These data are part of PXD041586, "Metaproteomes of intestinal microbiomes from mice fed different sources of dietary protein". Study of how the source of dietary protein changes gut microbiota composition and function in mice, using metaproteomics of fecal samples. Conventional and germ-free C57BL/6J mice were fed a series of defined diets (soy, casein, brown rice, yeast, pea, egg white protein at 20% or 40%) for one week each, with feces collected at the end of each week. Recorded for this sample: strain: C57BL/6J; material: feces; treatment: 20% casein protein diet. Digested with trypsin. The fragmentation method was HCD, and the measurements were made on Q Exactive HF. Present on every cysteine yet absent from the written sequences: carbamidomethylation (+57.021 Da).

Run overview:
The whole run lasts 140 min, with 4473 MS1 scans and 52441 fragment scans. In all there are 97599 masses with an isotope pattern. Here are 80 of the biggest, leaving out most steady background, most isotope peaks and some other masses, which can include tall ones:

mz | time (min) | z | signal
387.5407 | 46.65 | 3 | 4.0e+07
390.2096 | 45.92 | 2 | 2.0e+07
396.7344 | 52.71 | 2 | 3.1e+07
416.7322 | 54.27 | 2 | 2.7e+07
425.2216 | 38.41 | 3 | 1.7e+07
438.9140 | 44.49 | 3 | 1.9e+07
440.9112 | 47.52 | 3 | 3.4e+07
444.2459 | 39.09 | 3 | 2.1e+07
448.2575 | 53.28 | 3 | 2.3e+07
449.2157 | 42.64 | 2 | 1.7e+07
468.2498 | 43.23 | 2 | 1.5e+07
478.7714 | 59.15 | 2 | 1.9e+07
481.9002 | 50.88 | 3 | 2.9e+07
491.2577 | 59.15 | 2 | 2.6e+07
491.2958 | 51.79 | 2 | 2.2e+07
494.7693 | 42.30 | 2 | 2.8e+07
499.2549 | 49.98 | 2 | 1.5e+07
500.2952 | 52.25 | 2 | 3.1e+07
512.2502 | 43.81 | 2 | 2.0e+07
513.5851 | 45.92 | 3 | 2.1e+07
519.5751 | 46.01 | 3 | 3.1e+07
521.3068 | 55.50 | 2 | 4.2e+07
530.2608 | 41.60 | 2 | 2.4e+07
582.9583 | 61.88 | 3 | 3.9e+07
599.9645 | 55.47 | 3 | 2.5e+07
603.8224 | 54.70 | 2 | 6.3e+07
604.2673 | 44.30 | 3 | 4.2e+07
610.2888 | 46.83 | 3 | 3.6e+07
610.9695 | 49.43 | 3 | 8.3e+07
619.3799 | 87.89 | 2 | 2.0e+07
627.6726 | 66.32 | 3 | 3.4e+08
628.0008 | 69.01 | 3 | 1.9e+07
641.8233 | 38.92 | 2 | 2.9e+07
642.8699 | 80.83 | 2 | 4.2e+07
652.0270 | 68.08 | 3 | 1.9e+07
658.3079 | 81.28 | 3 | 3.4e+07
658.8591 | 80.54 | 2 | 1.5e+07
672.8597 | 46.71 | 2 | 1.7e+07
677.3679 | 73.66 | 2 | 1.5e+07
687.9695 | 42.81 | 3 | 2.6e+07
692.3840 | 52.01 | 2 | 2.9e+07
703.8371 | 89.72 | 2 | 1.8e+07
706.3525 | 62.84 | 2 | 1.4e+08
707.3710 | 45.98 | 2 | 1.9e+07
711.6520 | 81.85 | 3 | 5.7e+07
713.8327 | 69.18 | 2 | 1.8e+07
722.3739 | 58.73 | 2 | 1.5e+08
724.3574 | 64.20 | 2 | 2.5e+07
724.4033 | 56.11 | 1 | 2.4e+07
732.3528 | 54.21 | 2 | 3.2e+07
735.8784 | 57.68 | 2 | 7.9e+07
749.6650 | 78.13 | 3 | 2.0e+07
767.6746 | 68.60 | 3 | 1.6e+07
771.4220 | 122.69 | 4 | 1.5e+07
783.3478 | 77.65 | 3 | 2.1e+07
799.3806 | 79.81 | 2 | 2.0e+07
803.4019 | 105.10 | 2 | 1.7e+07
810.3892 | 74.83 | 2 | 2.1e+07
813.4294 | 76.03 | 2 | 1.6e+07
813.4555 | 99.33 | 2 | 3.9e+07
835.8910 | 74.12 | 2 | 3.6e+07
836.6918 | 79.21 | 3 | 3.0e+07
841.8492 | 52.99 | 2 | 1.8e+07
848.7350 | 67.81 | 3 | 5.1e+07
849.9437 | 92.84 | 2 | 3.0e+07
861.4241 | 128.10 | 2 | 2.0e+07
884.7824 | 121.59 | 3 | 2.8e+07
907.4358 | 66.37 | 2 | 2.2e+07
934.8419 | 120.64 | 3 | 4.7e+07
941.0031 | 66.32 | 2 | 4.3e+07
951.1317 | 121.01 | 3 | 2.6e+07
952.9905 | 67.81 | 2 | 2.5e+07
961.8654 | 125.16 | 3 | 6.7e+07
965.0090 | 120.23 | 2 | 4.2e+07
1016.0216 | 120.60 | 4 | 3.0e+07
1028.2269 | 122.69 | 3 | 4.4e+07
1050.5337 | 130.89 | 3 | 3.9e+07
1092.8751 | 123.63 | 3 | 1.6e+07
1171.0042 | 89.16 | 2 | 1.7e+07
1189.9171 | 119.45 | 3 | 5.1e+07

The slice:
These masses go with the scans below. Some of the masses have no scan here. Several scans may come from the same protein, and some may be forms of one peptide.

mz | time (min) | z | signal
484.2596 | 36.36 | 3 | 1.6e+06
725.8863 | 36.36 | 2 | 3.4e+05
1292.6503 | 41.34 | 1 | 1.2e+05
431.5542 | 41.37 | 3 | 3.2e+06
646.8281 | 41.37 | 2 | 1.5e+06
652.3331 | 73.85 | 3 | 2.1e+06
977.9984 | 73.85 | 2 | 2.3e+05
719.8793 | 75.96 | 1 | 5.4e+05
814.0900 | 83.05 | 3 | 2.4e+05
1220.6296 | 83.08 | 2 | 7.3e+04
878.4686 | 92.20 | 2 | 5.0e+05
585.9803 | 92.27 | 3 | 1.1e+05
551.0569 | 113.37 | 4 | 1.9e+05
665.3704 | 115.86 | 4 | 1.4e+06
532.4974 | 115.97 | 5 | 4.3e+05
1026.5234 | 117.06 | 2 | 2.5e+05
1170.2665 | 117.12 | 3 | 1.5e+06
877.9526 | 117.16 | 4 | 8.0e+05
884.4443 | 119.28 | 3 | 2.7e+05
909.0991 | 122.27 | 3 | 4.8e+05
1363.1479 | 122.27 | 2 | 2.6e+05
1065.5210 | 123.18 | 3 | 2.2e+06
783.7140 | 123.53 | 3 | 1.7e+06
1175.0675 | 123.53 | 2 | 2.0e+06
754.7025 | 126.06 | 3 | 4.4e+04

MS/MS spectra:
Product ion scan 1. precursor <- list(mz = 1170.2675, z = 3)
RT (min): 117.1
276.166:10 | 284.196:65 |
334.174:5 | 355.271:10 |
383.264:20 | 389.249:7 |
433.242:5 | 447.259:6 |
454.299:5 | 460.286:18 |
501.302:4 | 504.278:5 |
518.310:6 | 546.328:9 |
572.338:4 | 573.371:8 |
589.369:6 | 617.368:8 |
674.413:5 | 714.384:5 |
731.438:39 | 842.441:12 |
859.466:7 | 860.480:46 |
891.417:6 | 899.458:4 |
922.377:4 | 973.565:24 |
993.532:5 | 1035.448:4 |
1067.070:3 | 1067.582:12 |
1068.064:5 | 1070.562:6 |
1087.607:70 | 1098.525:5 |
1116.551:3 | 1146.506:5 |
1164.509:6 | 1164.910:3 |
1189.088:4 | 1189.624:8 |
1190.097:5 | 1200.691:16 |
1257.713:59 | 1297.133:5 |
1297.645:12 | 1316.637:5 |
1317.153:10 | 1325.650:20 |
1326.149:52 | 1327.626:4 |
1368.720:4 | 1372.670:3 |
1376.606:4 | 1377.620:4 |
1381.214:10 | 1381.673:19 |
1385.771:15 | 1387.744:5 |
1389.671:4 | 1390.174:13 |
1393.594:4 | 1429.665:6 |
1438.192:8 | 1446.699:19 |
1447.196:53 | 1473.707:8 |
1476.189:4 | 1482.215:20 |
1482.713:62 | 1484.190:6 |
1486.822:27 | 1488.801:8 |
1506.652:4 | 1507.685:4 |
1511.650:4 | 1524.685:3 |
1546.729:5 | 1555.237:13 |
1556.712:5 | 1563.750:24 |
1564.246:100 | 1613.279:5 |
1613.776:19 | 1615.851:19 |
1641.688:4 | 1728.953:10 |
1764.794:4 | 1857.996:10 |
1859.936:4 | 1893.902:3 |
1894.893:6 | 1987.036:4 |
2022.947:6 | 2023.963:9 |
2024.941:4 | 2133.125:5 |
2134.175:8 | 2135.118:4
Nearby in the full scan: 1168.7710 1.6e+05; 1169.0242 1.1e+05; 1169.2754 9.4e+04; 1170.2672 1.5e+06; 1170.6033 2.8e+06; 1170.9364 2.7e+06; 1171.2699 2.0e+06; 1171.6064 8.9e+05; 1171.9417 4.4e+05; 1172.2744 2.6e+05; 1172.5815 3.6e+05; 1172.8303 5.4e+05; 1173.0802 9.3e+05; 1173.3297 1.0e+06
Matched peaks: 276.17 = y2, 389.25 = y3, 460.29 = y4, 573.37 = y5, 674.41 = y6, 731.44 = y7, 860.48 = y8, 973.57 = y9, 1087.61 = y10, 1200.69 = y11, 1257.71 = y12, 1385.77 = y13, 1486.82 = y14, 1615.85 = y15, 1728.95 = y16, 1858.00 = y17, 993.53 = y18(2+), 2133.13 = y19, 1067.07 = y19(2+), 1297.13 = y23(2+), 1325.65 = y24(2+), 1446.70 = y26(2+), 1482.22 = y27(2+), 1563.75 = y28(2+), 1613.28 = y29(2+), 284.20 = b3, 383.26 = b4, 546.33 = b5, 617.37 = b6, 859.47 = b8, 1376.61 = b13, 1893.90 = b17, 2022.95 = b18, 1389.67 = b25(2+), 1317.15 = y24-NH3(2+), 1438.19 = y26-NH3(2+), 1473.71 = y27-NH3(2+), 1555.24 = y28-NH3(2+), 714.38 = b7-NH3, 842.44 = b8-NH3, 899.46 = b9-NH3, 1506.65 = b14-NH3, 1316.64 = b24-NH3(2+), 355.27 = a4, 589.37 = a6, 334.17 = VYA internal, 447.26 = LVYA internal, 1297.65 = y23(2+) isotope, 1326.15 = y24(2+) isotope, 1377.62 = b13 isotope, 1447.20 = y26(2+) isotope, 1482.71 = y27(2+) isotope, 1894.89 = b17 isotope, 2023.96 = b18 isotope
Best hit: GLLVYANQGSEEDFKELETQGINLEGTIALTR
Match probability: 0.99
Protein: Aminopeptidase NAALADL1 (Naaladl1, Q7M758, Mus musculus)

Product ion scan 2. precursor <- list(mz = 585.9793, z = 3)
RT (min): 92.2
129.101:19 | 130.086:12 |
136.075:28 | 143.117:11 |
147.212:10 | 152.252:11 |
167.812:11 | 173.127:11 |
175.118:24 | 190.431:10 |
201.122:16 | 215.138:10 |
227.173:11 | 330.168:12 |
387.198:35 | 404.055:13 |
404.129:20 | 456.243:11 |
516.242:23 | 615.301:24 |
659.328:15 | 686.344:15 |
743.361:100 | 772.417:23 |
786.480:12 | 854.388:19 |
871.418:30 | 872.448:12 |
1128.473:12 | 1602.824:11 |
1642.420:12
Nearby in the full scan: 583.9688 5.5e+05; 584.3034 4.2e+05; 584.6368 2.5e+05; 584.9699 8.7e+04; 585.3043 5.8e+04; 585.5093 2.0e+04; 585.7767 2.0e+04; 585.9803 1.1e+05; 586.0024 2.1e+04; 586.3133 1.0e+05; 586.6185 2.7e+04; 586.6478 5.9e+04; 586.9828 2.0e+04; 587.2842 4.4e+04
Matched peaks: 175.12 = y1, 387.20 = y3, 516.24 = y4, 615.30 = y5, 686.34 = y6, 743.36 = y7, 871.42 = y8, 659.33 = b7, 772.42 = b8, 854.39 = y8-NH3, 227.17 = II internal
Best hit: TSSNVLGIIQGAVEPDR
Match probability: 0.99
Protein: Aminopeptidase NAALADL1 (Naaladl1, Q7M758, Mus musculus)

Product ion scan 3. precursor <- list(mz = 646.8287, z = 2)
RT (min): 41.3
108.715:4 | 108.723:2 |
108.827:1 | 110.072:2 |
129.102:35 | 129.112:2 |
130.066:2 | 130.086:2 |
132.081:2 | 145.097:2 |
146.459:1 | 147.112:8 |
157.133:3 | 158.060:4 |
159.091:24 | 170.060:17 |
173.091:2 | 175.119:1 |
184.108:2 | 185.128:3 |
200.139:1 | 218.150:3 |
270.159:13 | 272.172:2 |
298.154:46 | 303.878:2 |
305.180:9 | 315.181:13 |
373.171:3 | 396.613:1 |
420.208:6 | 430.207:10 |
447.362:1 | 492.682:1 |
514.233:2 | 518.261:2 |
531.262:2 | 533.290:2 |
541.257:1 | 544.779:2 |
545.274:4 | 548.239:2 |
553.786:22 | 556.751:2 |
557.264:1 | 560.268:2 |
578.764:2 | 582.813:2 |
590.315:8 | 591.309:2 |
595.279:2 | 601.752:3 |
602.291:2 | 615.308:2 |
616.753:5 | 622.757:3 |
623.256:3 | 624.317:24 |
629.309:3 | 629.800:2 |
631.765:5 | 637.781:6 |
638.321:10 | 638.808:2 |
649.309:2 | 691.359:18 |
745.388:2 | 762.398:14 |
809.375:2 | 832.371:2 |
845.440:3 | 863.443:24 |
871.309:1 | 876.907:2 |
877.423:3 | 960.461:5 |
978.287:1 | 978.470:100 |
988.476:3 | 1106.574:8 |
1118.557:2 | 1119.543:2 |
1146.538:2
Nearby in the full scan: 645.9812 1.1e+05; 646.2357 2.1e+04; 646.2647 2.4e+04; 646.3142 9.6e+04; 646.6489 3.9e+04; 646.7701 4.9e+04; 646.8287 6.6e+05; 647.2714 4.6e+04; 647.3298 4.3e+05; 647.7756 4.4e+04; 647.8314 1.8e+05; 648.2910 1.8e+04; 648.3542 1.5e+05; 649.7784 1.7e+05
Matched peaks: 147.11 = y1, 218.15 = y2, 305.18 = y3, 420.21 = y4, 533.29 = y5, 590.32 = y6, 691.36 = y7, 762.40 = y8, 863.44 = y9, 978.47 = y10, 1106.57 = y11, 553.79 = y11(2+), 315.18 = b2, 430.21 = b3, 602.29 = b5, 988.48 = b9, 1146.54 = b11, 129.10 = y1-H2O, 130.09 = y1-NH3, 200.14 = y2-H2O, 845.44 = y9-H2O, 960.46 = y10-H2O, 544.78 = y11-H2O(2+), 545.27 = y11-NH3(2+), 298.15 = b2-NH3, 514.23 = b4-NH3, 145.10 = TA-CO internal, 173.09 = TA internal, 373.17 = GLDS internal, 159.09 = Imm-W
Best hit: WKDTATGLDSAK
Match probability: 0.99
Protein: Aminopeptidase NAALADL1 (Naaladl1, Q7M758, Mus musculus)

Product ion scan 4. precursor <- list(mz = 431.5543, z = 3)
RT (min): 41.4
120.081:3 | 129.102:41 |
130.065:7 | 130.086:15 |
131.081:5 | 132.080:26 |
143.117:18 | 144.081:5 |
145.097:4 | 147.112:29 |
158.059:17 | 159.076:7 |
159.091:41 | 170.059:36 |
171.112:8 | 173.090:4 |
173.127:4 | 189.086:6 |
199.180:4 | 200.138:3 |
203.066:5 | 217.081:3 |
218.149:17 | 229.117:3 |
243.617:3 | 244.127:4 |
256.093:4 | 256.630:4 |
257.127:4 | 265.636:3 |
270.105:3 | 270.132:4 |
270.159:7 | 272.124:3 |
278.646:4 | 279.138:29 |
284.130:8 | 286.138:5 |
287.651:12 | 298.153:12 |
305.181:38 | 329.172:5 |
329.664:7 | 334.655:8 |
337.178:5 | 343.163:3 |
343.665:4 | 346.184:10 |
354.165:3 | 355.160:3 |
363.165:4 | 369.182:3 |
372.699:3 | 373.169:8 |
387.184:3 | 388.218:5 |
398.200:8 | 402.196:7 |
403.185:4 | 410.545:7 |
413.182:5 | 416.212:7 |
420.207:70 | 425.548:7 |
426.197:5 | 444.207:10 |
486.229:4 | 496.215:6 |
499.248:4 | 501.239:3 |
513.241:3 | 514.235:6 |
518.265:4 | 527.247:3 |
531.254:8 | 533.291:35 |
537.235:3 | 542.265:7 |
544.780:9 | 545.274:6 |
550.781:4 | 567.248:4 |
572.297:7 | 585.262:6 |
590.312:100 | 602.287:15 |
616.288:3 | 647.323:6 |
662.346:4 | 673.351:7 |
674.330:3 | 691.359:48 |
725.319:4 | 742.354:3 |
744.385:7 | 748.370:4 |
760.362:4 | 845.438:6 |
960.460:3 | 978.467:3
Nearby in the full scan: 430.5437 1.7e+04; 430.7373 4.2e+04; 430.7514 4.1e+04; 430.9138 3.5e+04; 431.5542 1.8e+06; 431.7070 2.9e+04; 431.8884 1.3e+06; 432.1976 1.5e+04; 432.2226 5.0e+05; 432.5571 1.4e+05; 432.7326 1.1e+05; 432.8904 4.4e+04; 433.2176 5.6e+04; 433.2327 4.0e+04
Same neutral mass as scan 3, at another charge and at about the same time. Shared peaks include scan 3's y1, y2, y3, y4, y5, y6, y7 and y10.
Matched peaks: 147.11 = y1, 218.15 = y2, 305.18 = y3, 420.21 = y4, 533.29 = y5, 590.31 = y6, 691.36 = y7, 346.18 = y7(2+), 978.47 = y10, 531.25 = b4, 602.29 = b5, 760.36 = b7, 129.10 = y1-H2O, 130.09 = y1-NH3, 200.14 = y2-H2O, 402.20 = y4-H2O, 403.19 = y4-NH3, 572.30 = y6-H2O, 673.35 = y7-H2O, 674.33 = y7-NH3, 337.18 = y7-H2O(2+), 744.39 = y8-H2O, 372.70 = y8-H2O(2+), 845.44 = y9-H2O, 960.46 = y10-H2O, 544.78 = y11-H2O(2+), 545.27 = y11-NH3(2+), 298.15 = b2-NH3, 413.18 = b3-NH3, 513.24 = b4-H2O, 257.13 = b4-H2O(2+), 585.26 = b5-NH3, 742.35 = b7-H2O, 486.23 = b9-NH3(2+), 425.55 = precursor-H2O(3+), 131.08 = TG-CO internal, 143.12 = GL-CO internal, 145.10 = TA-CO internal, 159.08 = TG internal, 171.11 = GL internal, 173.09 = TA internal, 189.09 = DT-CO internal, 203.07 = DS internal, 217.08 = DT internal, 229.12 = LD internal, 244.13 = KD internal, 286.14 = GLD internal, 373.17 = GLDS internal, 387.18 = TGLD internal, 416.21 = KDTA internal, 159.09 = Imm-W
Best hit: WKDTATGLDSAK
Match probability: 0.99
Protein: Aminopeptidase NAALADL1 (Naaladl1, Q7M758, Mus musculus)

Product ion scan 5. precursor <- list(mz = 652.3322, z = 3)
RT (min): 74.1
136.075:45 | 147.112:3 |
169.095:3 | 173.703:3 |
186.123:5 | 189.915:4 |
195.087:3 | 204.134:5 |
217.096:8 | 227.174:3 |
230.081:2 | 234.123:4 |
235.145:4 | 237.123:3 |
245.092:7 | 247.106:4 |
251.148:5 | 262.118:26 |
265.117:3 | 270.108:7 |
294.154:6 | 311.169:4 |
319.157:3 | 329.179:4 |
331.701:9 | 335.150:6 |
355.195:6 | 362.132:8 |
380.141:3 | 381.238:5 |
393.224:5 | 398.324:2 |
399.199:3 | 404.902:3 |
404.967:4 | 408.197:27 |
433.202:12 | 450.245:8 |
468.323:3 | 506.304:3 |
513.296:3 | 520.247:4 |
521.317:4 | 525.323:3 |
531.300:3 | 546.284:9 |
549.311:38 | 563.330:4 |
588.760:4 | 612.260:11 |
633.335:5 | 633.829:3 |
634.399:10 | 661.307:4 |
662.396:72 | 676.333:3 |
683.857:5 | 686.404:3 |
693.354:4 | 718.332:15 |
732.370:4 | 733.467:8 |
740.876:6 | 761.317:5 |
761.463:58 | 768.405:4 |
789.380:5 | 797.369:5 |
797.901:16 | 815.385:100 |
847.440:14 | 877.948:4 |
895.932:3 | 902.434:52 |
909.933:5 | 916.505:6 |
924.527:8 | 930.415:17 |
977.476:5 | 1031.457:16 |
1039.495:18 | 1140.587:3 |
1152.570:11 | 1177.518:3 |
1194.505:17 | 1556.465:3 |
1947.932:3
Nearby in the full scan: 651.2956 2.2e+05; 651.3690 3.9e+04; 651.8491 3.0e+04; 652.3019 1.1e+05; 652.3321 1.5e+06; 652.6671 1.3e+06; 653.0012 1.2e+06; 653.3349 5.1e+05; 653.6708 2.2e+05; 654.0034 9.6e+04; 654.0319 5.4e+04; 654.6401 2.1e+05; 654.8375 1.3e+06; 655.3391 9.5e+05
Matched peaks: 147.11 = y1, 204.13 = y2, 319.16 = y3, 433.20 = y4, 546.28 = y5, 661.31 = y6, 718.33 = y7, 815.39 = y8, 408.20 = y8(2+), 930.42 = y9, 1031.46 = y10, 1194.51 = y11, 195.09 = b2, 294.15 = b3, 393.22 = b4, 450.25 = b5, 549.31 = b6, 662.40 = b7, 331.70 = b7(2+), 761.46 = b8, 381.24 = b8(2+), 924.53 = b9, 513.30 = b10(2+), 1140.59 = b11, 186.12 = y2-H2O, 797.37 = y8-H2O, 588.76 = y11-H2O(2+), 531.30 = b6-H2O, 895.93 = b18-H2O(2+), 521.32 = a6, 634.40 = a7, 733.47 = a8, 237.12 = YT-CO internal, 247.11 = YT-H2O internal, 265.12 = YT internal, 270.11 = DPG internal, 362.13 = YTD-H2O internal, 380.14 = YTD internal, 612.26 = PGDIND internal, 136.08 = Imm-Y
Best hit: HGVVGVLVYTDPGDINDGK
Match probability: 0.99
Protein: Aminopeptidase NAALADL1 (Naaladl1, Q7M758, Mus musculus)

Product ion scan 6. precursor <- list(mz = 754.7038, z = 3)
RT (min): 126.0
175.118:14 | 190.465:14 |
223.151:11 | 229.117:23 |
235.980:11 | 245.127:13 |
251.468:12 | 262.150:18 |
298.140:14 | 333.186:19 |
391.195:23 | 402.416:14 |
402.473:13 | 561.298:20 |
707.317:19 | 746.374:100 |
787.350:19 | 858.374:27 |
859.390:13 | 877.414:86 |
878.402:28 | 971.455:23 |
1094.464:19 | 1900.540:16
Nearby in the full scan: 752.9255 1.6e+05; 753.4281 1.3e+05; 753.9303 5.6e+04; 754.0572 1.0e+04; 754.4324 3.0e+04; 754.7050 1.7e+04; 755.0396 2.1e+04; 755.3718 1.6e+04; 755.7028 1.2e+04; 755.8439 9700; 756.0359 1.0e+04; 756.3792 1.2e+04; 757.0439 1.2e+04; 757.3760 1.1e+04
Matched peaks: 175.12 = y1, 262.15 = y2, 333.19 = y3, 561.30 = y5, 746.37 = y7, 877.41 = y8, 787.35 = b7, 858.37 = b8, 971.46 = b9, 245.13 = y2-NH3, 859.39 = y8-H2O, 229.12 = DL internal
Best hit: DSQDLDLAILDSVMGQLDASR
Match probability: 0.90
Protein: Aminopeptidase NAALADL1 (Naaladl1, Q7M758, Mus musculus)

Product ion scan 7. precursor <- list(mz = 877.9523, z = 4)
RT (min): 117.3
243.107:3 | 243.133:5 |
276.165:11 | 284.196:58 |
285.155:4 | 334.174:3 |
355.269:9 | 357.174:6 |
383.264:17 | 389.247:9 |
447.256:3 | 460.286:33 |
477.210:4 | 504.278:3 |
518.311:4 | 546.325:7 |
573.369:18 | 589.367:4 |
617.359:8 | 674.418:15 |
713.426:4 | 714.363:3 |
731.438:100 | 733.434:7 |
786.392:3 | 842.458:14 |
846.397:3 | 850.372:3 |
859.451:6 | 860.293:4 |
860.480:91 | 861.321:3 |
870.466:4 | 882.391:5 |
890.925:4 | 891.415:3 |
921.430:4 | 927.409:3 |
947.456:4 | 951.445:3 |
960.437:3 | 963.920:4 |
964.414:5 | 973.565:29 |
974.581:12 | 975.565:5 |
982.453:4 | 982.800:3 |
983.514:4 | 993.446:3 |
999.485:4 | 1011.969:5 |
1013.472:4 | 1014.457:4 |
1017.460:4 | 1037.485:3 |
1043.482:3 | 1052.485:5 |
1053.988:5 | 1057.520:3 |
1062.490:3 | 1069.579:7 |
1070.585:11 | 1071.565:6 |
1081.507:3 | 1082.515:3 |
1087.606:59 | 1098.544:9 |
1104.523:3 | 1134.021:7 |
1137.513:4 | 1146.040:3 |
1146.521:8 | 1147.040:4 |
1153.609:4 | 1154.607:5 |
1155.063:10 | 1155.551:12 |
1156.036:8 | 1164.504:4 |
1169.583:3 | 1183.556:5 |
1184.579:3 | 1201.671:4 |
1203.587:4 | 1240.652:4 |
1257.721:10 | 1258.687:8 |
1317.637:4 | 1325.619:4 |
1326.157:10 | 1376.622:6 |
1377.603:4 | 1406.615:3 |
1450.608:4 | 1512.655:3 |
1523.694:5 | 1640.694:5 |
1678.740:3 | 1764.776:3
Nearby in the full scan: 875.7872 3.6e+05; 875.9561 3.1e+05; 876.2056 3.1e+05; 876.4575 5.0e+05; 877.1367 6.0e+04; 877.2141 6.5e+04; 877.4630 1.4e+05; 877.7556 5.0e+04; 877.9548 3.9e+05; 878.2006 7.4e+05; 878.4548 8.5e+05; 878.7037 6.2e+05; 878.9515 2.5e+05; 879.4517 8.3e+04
The same neutral mass as scan 1, in a different charge state and at about the same time. Shared peaks include scan 1's y4, y5, y6, y7, y8, y9, y10 and y12.
Matched peaks: 276.17 = y2, 389.25 = y3, 460.29 = y4, 573.37 = y5, 674.42 = y6, 731.44 = y7, 860.48 = y8, 973.57 = y9, 1087.61 = y10, 1257.72 = y12, 284.20 = b3, 383.26 = b4, 546.33 = b5, 617.36 = b6, 859.45 = b8, 1376.62 = b13, 1523.69 = b14, 890.93 = b16(2+), 947.46 = b17(2+), 1011.97 = b18(2+), 1062.49 = b19(2+), 1155.06 = b21(2+), 713.43 = y7-H2O, 842.46 = y8-H2O, 1069.58 = y10-H2O, 1070.59 = y10-NH3, 1053.99 = b19-NH3(2+), 1146.04 = b21-H2O(2+), 1146.52 = b21-NH3(2+), 355.27 = a4, 589.37 = a6, 243.11 = NQ internal, 243.13 = EL internal, 285.16 = GIN internal, 334.17 = VYA internal, 357.17 = NLE internal, 447.26 = LVYA internal, 477.21 = YANQ internal
Best hit: GLLVYANQGSEEDFKELETQGINLEGTIALTR
Match probability: 0.99
Protein: Aminopeptidase NAALADL1 (Naaladl1, Q7M758, Mus musculus)

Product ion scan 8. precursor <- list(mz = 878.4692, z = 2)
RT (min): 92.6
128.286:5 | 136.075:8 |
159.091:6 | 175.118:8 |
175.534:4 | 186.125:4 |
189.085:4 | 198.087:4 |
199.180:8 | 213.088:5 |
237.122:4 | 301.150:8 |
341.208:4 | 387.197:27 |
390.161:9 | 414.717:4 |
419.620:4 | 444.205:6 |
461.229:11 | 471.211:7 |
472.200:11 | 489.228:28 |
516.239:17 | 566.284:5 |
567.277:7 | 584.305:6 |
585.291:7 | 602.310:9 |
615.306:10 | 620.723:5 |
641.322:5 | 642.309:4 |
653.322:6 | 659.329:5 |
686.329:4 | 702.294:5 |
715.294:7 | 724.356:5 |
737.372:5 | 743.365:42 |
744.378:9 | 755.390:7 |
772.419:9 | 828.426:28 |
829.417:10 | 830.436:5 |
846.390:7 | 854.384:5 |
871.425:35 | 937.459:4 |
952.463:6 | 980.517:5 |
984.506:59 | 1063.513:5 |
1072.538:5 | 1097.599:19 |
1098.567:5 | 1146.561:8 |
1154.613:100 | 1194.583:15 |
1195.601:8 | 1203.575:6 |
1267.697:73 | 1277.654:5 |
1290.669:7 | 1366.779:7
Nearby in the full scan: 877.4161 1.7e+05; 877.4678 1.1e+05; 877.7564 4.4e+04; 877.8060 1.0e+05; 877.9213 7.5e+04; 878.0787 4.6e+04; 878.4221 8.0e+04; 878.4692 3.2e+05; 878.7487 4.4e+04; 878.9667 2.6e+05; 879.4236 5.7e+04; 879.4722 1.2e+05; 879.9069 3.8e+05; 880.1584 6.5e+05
Same neutral mass as scan 2, at another charge and at about the same time. Shared peaks include that scan's b7, b8, y1, y3, y4, y5, y7 and y8.
Matched peaks: 175.12 = y1, 387.20 = y3, 516.24 = y4, 615.31 = y5, 743.37 = y7, 871.43 = y8, 984.51 = y9, 1097.60 = y10, 1154.61 = y11, 1267.70 = y12, 189.09 = b2, 390.16 = b4, 489.23 = b5, 602.31 = b6, 659.33 = b7, 772.42 = b8, 472.20 = b5-NH3, 584.31 = b6-H2O, 585.29 = b6-NH3, 641.32 = b7-H2O, 642.31 = b7-NH3, 755.39 = b8-NH3, 213.09 = PD internal, 301.15 = SNV internal
Best hit: TSSNVLGIIQGAVEPDR
Match probability: 0.99
Protein: Aminopeptidase NAALADL1 (Naaladl1, Q7M758, Mus musculus)

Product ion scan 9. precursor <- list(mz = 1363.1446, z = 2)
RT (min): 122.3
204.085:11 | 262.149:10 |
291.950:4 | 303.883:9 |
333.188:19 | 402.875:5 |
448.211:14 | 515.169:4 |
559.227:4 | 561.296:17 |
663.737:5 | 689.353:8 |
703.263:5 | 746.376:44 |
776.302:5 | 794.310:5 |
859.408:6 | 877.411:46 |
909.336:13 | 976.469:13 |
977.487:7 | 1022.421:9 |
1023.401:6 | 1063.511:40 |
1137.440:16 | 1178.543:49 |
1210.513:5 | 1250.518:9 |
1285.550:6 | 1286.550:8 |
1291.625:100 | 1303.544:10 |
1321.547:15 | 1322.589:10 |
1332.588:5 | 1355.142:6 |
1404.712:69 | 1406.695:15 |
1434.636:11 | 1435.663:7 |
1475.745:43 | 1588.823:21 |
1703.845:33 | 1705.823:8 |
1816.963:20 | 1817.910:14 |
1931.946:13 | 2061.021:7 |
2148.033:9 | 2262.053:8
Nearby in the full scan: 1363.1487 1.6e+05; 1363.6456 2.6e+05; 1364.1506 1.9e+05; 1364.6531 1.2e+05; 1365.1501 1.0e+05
Relative to scan 6, this peptide measures about 463.19 Da heavier. Shared peaks include scan 6's y2, y3, y5, y7 and y8. Shifted by that mass: scan 6's b7 to 1250.52 (b12 here), b8 to 1321.55 (b13 here), b9 to 1434.64 (b14 here).
Matched peaks: 262.15 = y2, 333.19 = y3, 448.21 = y4, 561.30 = y5, 689.35 = y6, 746.38 = y7, 877.41 = y8, 976.47 = y9, 1063.51 = y10, 1178.54 = y11, 1291.63 = y12, 1404.71 = y13, 1475.75 = y14, 1588.82 = y15, 1703.85 = y16, 1816.96 = y17, 1931.95 = y18, 2262.05 = y21, 794.31 = b8, 909.34 = b9, 1022.42 = b10, 1137.44 = b11, 1250.52 = b12, 1321.55 = b13, 1434.64 = b14, 859.41 = y8-H2O, 776.30 = b8-H2O, 1303.54 = b13-H2O
Best hit: TSSTSDSQDLDLAILDSVMGQLDASR
Match probability: 0.99
Protein: Aminopeptidase NAALADL1 (Naaladl1, Q7M758, Mus musculus)

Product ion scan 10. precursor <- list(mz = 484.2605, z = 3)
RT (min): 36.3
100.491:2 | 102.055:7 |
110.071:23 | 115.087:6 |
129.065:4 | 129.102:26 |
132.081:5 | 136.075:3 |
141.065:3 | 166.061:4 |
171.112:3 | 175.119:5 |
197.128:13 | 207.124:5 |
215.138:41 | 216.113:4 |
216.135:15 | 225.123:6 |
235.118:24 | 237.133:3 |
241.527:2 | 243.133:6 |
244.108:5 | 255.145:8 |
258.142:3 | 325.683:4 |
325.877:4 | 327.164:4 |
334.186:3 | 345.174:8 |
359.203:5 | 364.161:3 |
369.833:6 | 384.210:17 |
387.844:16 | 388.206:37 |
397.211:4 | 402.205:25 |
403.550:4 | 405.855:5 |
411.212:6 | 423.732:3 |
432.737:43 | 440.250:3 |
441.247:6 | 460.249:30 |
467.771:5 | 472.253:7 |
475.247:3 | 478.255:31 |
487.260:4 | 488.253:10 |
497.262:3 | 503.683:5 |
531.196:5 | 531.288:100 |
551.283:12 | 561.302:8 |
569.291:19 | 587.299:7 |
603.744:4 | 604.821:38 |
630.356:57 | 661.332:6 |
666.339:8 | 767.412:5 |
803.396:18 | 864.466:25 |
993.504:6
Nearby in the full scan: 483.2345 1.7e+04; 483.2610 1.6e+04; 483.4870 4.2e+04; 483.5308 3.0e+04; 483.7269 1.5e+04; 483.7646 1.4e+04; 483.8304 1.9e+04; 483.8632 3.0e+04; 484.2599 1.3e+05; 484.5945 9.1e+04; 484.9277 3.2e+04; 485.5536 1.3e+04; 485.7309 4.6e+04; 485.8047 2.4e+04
Matched peaks: 175.12 = y1, 359.20 = y3, 460.25 = y4, 531.29 = y5, 630.36 = y6, 767.41 = y7, 384.21 = y7(2+), 864.47 = y8, 432.74 = y8(2+), 993.50 = y9, 497.26 = y9(2+), 561.30 = y10(2+), 604.82 = y11(2+), 403.55 = y11(3+), 441.25 = y12(3+), 243.13 = b2, 587.30 = b5, 411.21 = b7(2+), 255.15 = y2-NH3, 423.73 = y8-H2O(2+), 488.25 = y9-H2O(2+), 225.12 = b2-H2O, 440.25 = b4-H2O, 569.29 = b5-H2O, 666.34 = b6-H2O, 803.40 = b7-H2O, 402.21 = b7-H2O(2+), 487.26 = b9-H2O(2+), 102.06 = a1, 215.14 = a2, 478.26 = precursor-H2O(3+), 171.11 = VA internal, 207.12 = PH-CO internal, 216.14 = SK internal, 235.12 = PH internal, 237.13 = HV internal, 258.14 = KE internal, 327.16 = SKE-H2O internal, 334.19 = PHV internal, 345.17 = SKE internal, 364.16 = EPH internal, 110.07 = Imm-H
Best hit: ELSKEPHVATSPR
Match probability: 0.99
Protein: Aminopeptidase NAALADL1 (Naaladl1, Q7M758, Mus musculus)

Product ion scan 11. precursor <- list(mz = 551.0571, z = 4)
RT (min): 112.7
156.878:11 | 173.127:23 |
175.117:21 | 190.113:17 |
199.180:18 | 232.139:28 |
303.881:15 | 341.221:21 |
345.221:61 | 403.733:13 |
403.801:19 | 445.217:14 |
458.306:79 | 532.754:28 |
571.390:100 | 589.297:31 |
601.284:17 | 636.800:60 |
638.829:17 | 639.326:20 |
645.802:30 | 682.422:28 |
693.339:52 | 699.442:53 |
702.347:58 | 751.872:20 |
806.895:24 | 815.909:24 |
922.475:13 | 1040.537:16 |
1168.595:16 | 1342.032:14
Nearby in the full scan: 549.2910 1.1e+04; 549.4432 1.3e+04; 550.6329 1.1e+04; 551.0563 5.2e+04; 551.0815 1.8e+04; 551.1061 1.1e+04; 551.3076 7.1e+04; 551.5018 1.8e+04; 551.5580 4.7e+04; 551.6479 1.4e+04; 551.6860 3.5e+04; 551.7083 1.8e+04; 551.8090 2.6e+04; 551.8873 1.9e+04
Matched peaks: 175.12 = y1, 232.14 = y2, 345.22 = y3, 458.31 = y4, 571.39 = y5, 699.44 = y6, 645.80 = b12(2+), 702.35 = b13(2+), 751.87 = b14(2+), 815.91 = b15(2+), 682.42 = y6-NH3, 445.22 = b4-H2O, 601.28 = b11-H2O(2+), 636.80 = b12-H2O(2+), 693.34 = b13-H2O(2+), 806.90 = b15-H2O(2+)
Best hit: EPHVATSPRDEALVQLLLGR
Match probability: 0.90
Protein: Aminopeptidase NAALADL1 (Naaladl1, Q7M758, Mus musculus)

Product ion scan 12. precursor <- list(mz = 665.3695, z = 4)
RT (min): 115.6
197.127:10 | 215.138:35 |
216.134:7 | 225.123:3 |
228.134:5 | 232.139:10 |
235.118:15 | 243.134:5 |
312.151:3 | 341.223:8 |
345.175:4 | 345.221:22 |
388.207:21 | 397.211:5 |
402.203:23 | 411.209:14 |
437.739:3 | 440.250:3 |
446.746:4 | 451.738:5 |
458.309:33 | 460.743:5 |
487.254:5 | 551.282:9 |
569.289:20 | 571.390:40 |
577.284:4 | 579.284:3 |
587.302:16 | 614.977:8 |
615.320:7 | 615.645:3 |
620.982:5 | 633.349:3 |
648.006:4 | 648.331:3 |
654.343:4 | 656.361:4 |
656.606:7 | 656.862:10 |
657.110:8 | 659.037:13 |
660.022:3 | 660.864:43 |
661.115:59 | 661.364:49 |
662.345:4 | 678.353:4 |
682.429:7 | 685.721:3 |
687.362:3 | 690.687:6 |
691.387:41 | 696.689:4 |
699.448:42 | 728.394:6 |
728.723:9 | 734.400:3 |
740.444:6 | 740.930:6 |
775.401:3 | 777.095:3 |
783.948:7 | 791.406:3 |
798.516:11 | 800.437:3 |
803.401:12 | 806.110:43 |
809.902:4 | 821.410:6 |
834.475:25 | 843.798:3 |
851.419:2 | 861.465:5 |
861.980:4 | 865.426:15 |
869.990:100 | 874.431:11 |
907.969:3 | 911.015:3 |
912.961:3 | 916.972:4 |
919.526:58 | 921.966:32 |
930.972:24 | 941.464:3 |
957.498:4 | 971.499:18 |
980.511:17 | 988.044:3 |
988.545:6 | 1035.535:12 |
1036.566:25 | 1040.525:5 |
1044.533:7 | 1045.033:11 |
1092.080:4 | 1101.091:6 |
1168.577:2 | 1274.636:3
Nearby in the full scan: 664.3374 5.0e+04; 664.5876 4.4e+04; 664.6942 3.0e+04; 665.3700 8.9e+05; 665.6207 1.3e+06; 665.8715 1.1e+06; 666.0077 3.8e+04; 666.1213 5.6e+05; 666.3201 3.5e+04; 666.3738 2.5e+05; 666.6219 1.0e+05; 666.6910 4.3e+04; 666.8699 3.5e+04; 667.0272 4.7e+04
Against scan 11, the neutral mass is about 457.25 Da heavier. The peaks in common include that scan's y2, y3, y4, y5 and y6. Shifted by that mass, divided by the ion's charge: that scan's b12(2+) to 874.43 (b16(2+) here), b13(2+) to 930.97 (b17(2+) here), b14(2+) to 980.51 (b18(2+) here), b15(2+) to 1044.53 (b19(2+) here).
Matched peaks: 232.14 = y2, 345.22 = y3, 458.31 = y4, 571.39 = y5, 699.45 = y6, 798.52 = y7, 783.95 = y14(2+), 834.48 = y15(2+), 869.99 = y16(2+), 919.53 = y17(2+), 988.04 = y18(2+), 659.04 = y18(3+), 1036.57 = y19(2+), 691.39 = y19(3+), 777.10 = y21(3+), 806.11 = y22(3+), 843.80 = y23(3+), 243.13 = b2, 587.30 = b5, 821.41 = b7, 411.21 = b7(2+), 460.74 = b8(2+), 874.43 = b16(2+), 930.97 = b17(2+), 620.98 = b17(3+), 980.51 = b18(2+), 1044.53 = b19(2+), 696.69 = b19(3+), 682.43 = y6-NH3, 861.47 = y16-NH3(2+), 911.02 = y17-NH3(2+), 225.12 = b2-H2O, 312.15 = b3-H2O, 440.25 = b4-H2O, 569.29 = b5-H2O, 803.40 = b7-H2O, 402.20 = b7-H2O(2+), 451.74 = b8-H2O(2+), 487.25 = b9-H2O(2+), 865.43 = b16-H2O(2+), 921.97 = b17-H2O(2+), 971.50 = b18-H2O(2+), 1035.54 = b19-H2O(2+), 1092.08 = b20-H2O(2+), 215.14 = a2, 660.86 = precursor-H2O(4+), 661.12 = precursor-NH3(4+), 216.13 = SK internal, 228.13 = VQ internal, 235.12 = PH internal, 345.18 = SKE internal, 661.36 = precursor-NH3(4+) isotope, 988.55 = y18(2+) isotope, 1045.03 = b19(2+) isotope
Best hit: ELSKEPHVATSPRDEALVQLLLGR
Match probability: 0.99
Protein: Aminopeptidase NAALADL1 (Naaladl1, Q7M758, Mus musculus)

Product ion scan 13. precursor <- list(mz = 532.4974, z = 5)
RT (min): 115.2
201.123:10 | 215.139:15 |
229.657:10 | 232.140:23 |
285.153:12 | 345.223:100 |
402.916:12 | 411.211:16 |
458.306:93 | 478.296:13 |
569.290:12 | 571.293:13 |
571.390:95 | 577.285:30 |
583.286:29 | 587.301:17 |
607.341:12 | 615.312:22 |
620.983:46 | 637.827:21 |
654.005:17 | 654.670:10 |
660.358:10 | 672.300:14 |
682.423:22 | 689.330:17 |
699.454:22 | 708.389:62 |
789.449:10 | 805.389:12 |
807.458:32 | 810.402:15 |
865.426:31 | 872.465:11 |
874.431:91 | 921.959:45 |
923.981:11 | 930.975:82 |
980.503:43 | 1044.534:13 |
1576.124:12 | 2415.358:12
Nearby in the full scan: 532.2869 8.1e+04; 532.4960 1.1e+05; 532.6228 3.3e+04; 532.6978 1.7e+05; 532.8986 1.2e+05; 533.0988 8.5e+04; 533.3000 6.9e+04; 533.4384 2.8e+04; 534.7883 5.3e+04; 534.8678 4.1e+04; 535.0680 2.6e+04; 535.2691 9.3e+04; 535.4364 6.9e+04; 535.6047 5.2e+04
The same neutral mass as scan 12, at another charge and at about the same time. Shared peaks include scan 12's b17(3+), b18(2+), b19(2+), y2, y3, y4, y5 and y6.
Matched peaks: 232.14 = y2, 345.22 = y3, 458.31 = y4, 229.66 = y4(2+), 571.39 = y5, 699.45 = y6, 587.30 = b5, 411.21 = b7(2+), 874.43 = b16(2+), 583.29 = b16(3+), 930.98 = b17(2+), 620.98 = b17(3+), 980.50 = b18(2+), 654.01 = b18(3+), 1044.53 = b19(2+), 682.42 = y6-NH3, 569.29 = b5-H2O, 865.43 = b16-H2O(2+), 921.96 = b17-H2O(2+), 215.14 = a2, 201.12 = LS internal
Best hit: ELSKEPHVATSPRDEALVQLLLGR
Match probability: 0.90
Protein: Aminopeptidase NAALADL1 (Naaladl1, Q7M758, Mus musculus)

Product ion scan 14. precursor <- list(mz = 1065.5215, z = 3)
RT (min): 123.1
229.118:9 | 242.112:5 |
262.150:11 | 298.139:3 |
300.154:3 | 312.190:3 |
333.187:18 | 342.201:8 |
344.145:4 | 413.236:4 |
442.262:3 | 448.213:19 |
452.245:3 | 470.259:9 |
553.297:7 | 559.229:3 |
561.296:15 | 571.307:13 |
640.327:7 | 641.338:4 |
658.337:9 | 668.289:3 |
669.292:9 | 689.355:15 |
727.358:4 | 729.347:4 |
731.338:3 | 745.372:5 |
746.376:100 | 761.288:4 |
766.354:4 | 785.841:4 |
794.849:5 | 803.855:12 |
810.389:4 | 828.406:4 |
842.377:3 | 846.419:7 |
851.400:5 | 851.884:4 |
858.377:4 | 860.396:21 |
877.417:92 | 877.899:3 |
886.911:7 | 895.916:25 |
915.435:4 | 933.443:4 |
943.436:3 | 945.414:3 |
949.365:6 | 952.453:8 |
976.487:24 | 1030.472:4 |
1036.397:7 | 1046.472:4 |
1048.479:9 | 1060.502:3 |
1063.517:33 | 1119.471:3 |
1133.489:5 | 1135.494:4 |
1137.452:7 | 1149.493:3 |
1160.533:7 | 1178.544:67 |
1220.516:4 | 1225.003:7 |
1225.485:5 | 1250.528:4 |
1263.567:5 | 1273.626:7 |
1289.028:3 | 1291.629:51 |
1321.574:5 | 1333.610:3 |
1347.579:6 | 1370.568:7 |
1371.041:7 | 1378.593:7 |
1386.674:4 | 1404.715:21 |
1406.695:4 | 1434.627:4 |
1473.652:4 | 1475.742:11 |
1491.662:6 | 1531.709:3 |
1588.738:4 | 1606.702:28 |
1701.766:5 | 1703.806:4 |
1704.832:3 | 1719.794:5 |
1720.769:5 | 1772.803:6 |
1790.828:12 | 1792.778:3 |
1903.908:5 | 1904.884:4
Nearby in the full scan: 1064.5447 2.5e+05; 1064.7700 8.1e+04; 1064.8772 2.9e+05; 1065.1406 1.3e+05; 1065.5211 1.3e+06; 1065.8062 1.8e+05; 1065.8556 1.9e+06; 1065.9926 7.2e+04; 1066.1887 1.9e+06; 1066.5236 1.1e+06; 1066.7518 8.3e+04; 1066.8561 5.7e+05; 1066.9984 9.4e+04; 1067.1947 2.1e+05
Against scan 9, this peptide measures about 469.27 Da heavier. Recurring here: scan 9's y7, y8, y9, y10, y11, y12, y13 and y14. Moved by the same mass: that scan's b8 to 1263.57 (b13 here), b9 to 1378.59 (b14 here), b11 to 1606.70 (b16 here), b12 to 1719.79 (b17 here), b13 to 1790.83 (b18 here).
Matched peaks: 262.15 = y2, 333.19 = y3, 448.21 = y4, 561.30 = y5, 689.36 = y6, 746.38 = y7, 877.42 = y8, 976.49 = y9, 1063.52 = y10, 1178.54 = y11, 1291.63 = y12, 1404.72 = y13, 1475.74 = y14, 470.26 = b5, 571.31 = b6, 658.34 = b7, 745.37 = b8, 846.42 = b9, 933.44 = b10, 1048.48 = b11, 1263.57 = b13, 1378.59 = b14, 1606.70 = b16, 1719.79 = b17, 1790.83 = b18, 1903.91 = b19, 729.35 = y7-NH3, 860.40 = y8-NH3, 1160.53 = y11-H2O, 1273.63 = y12-H2O, 242.11 = b3-H2O, 452.25 = b5-H2O, 553.30 = b6-H2O, 640.33 = b7-H2O, 727.36 = b8-H2O, 828.41 = b9-H2O, 915.44 = b10-H2O, 1030.47 = b11-H2O, 1473.65 = b15-H2O, 1701.77 = b17-H2O, 1772.80 = b18-H2O, 442.26 = a5, 229.12 = DL internal, 300.15 = DLA internal, 312.19 = PLT internal, 342.20 = LDL internal, 344.15 = DLD internal, 413.24 = LDLA internal
Best hit: ATSPLTSSTSDSQDLDLAILDSVMGQLDASR
Match probability: 0.99
Protein: Aminopeptidase NAALADL1 (Naaladl1, Q7M758, Mus musculus)

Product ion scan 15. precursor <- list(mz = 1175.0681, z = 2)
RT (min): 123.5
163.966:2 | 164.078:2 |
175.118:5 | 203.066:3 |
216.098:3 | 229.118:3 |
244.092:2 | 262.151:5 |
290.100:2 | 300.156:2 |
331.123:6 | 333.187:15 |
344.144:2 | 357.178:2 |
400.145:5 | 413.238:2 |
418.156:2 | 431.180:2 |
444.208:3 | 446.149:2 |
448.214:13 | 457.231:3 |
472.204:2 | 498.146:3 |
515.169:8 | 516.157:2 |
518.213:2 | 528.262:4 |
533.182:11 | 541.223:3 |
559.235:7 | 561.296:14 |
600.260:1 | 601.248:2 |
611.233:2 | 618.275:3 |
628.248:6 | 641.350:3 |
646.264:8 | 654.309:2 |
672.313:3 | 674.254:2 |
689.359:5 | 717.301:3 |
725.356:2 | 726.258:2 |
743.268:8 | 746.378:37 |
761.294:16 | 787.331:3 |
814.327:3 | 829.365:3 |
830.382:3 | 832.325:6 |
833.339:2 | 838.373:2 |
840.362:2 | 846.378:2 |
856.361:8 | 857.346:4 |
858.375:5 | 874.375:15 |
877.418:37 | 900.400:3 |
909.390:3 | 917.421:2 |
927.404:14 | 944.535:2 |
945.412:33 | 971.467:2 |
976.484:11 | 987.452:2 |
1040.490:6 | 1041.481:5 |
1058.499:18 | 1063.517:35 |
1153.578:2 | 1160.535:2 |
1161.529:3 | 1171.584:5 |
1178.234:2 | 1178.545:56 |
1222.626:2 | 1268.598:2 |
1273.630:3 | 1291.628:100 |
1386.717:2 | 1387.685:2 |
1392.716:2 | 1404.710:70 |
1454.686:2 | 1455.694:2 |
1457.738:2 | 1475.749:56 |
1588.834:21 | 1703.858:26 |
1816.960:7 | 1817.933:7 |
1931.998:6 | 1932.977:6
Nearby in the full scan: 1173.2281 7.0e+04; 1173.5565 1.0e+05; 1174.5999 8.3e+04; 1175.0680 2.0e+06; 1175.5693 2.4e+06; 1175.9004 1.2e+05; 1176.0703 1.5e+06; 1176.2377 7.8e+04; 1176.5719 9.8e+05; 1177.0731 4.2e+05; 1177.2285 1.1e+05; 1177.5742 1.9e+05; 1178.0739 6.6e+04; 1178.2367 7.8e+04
Against scan 6, the neutral mass is about 87.03 Da heavier. The peaks in common include scan 6's y1, y2, y3, y5, y7 and y8. Moved by the same mass: that scan's b7 to 874.38 (b8 here), b8 to 945.41 (b9 here), b9 to 1058.50 (b10 here).
Matched peaks: 175.12 = y1, 262.15 = y2, 333.19 = y3, 448.21 = y4, 561.30 = y5, 689.36 = y6, 746.38 = y7, 877.42 = y8, 976.48 = y9, 1063.52 = y10, 1178.55 = y11, 1291.63 = y12, 1404.71 = y13, 1475.75 = y14, 1588.83 = y15, 1703.86 = y16, 203.07 = b2, 290.10 = b3, 418.16 = b4, 533.18 = b5, 646.26 = b6, 761.29 = b7, 874.38 = b8, 945.41 = b9, 1058.50 = b10, 1171.58 = b11, 1160.54 = y11-H2O, 1161.53 = y11-NH3, 1387.69 = y13-NH3, 1457.74 = y14-H2O, 400.15 = b4-H2O, 515.17 = b5-H2O, 516.16 = b5-NH3, 856.36 = b8-H2O, 857.35 = b8-NH3, 927.40 = b9-H2O, 1040.49 = b10-H2O, 1041.48 = b10-NH3, 1153.58 = b11-H2O, 1268.60 = b12-H2O, 1454.69 = b14-H2O, 1455.69 = b14-NH3, 618.28 = a6, 846.38 = a8, 917.42 = a9, 216.10 = SQ internal, 229.12 = DL internal, 244.09 = QD internal, 300.16 = DLA internal, 331.12 = DSQ internal, 344.14 = DLD internal, 357.18 = QDL internal, 413.24 = LDLA internal, 444.21 = SQDL internal, 446.15 = DSQD internal, 457.23 = DLDL internal, 472.20 = QDLD internal
Best hit: SDSQDLDLAILDSVMGQLDASR
Match probability: 0.99
Protein: Aminopeptidase NAALADL1 (Naaladl1, Q7M758, Mus musculus)

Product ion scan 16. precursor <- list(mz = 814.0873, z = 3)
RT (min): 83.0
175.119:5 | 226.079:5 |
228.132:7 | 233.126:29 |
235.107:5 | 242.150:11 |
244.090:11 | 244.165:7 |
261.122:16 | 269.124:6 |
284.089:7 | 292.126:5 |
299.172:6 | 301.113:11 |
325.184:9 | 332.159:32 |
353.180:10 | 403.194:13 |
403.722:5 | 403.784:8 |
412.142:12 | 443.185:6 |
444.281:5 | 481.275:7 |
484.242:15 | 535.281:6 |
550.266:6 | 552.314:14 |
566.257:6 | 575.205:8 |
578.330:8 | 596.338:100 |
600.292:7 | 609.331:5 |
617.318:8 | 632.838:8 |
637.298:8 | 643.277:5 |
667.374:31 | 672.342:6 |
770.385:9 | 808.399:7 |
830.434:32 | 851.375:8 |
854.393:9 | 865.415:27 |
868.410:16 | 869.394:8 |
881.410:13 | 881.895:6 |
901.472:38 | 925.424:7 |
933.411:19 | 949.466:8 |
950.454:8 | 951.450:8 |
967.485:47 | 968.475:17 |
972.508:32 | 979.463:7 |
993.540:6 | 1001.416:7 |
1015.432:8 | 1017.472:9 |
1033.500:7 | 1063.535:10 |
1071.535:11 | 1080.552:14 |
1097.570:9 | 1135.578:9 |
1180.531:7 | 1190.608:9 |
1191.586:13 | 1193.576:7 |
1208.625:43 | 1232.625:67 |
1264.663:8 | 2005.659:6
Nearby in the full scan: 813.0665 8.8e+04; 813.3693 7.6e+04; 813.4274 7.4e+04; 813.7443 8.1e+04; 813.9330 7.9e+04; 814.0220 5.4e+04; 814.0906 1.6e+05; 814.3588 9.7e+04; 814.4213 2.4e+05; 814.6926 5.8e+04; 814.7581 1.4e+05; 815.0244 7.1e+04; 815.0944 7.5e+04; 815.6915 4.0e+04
Matched peaks: 244.17 = y2, 596.34 = y6, 667.37 = y7, 830.43 = y8, 901.47 = y9, 972.51 = y10, 1135.58 = y11, 1232.63 = y12, 600.29 = b6, 868.41 = b9, 967.49 = b10, 1080.55 = b11, 1208.63 = b12, 481.28 = y5-H2O, 578.33 = y6-H2O, 325.18 = y7-H2O(2+), 672.34 = y13-NH3(2+), 851.38 = b9-NH3, 949.47 = b10-H2O, 950.45 = b10-NH3, 1063.54 = b11-NH3, 1190.61 = b12-H2O, 1191.59 = b12-NH3, 808.40 = precursor-NH3(3+), 233.13 = PY-CO internal, 235.11 = YA internal, 242.15 = LQ internal, 261.12 = PY internal, 269.12 = GPN internal, 332.16 = PYA internal, 353.18 = PPGT internal, 403.19 = PYAA internal, 552.31 = PNVLQ internal, 566.26 = PYAAY internal, 637.30 = PYAAYA internal, 951.45 = b10-NH3 isotope
Best hit: LTGEQAGPNVLQPYAAYAPPGTPK
Match probability: 0.99
Protein: Aminopeptidase NAALADL1 (Naaladl1, Q7M758, Mus musculus)

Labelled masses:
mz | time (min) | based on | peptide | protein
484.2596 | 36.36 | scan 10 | ELSKEPHVATSPR | Naaladl1
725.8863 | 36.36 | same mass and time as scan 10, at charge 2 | ELSKEPHVATSPR | Naaladl1
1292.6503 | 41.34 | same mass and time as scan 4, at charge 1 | WKDTATGLDSAK | Naaladl1
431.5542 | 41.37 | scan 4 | WKDTATGLDSAK | Naaladl1
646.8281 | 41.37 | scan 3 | WKDTATGLDSAK | Naaladl1
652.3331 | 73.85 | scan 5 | HGVVGVLVYTDPGDINDGK | Naaladl1
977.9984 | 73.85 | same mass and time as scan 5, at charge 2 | HGVVGVLVYTDPGDINDGK | Naaladl1
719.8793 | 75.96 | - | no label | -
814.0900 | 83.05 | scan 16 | LTGEQAGPNVLQPYAAYAPPGTPK | Naaladl1
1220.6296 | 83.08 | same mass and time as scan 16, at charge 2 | LTGEQAGPNVLQPYAAYAPPGTPK | Naaladl1
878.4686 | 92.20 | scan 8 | TSSNVLGIIQGAVEPDR | Naaladl1
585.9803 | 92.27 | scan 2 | TSSNVLGIIQGAVEPDR | Naaladl1
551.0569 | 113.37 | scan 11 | EPHVATSPRDEALVQLLLGR | Naaladl1
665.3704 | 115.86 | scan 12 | ELSKEPHVATSPRDEALVQLLLGR | Naaladl1
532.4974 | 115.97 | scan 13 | ELSKEPHVATSPRDEALVQLLLGR | Naaladl1
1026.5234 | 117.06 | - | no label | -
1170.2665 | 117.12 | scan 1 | GLLVYANQGSEEDFKELETQGINLEGTIALTR | Naaladl1
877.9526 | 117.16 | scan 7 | GLLVYANQGSEEDFKELETQGINLEGTIALTR | Naaladl1
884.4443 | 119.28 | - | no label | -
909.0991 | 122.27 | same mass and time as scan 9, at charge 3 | TSSTSDSQDLDLAILDSVMGQLDASR | Naaladl1
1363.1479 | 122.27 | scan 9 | TSSTSDSQDLDLAILDSVMGQLDASR | Naaladl1
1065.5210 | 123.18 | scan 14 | ATSPLTSSTSDSQDLDLAILDSVMGQLDASR | Naaladl1
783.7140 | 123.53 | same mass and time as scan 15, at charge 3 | SDSQDLDLAILDSVMGQLDASR | Naaladl1
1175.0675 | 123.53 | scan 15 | SDSQDLDLAILDSVMGQLDASR | Naaladl1
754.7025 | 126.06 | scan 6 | DSQDLDLAILDSVMGQLDASR | Naaladl1

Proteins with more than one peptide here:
- Scans 1, 2, 3, 4, 5, 6, 7, 8, 9, 10, 11, 12, 13, 14, 15 and 16: 12 peptides of Aminopeptidase NAALADL1 (Naaladl1, Q7M758, Mus musculus). These scans cover residues 31-61, 68-103, 142-197, 213-231 and 350-366 of its 745 residues.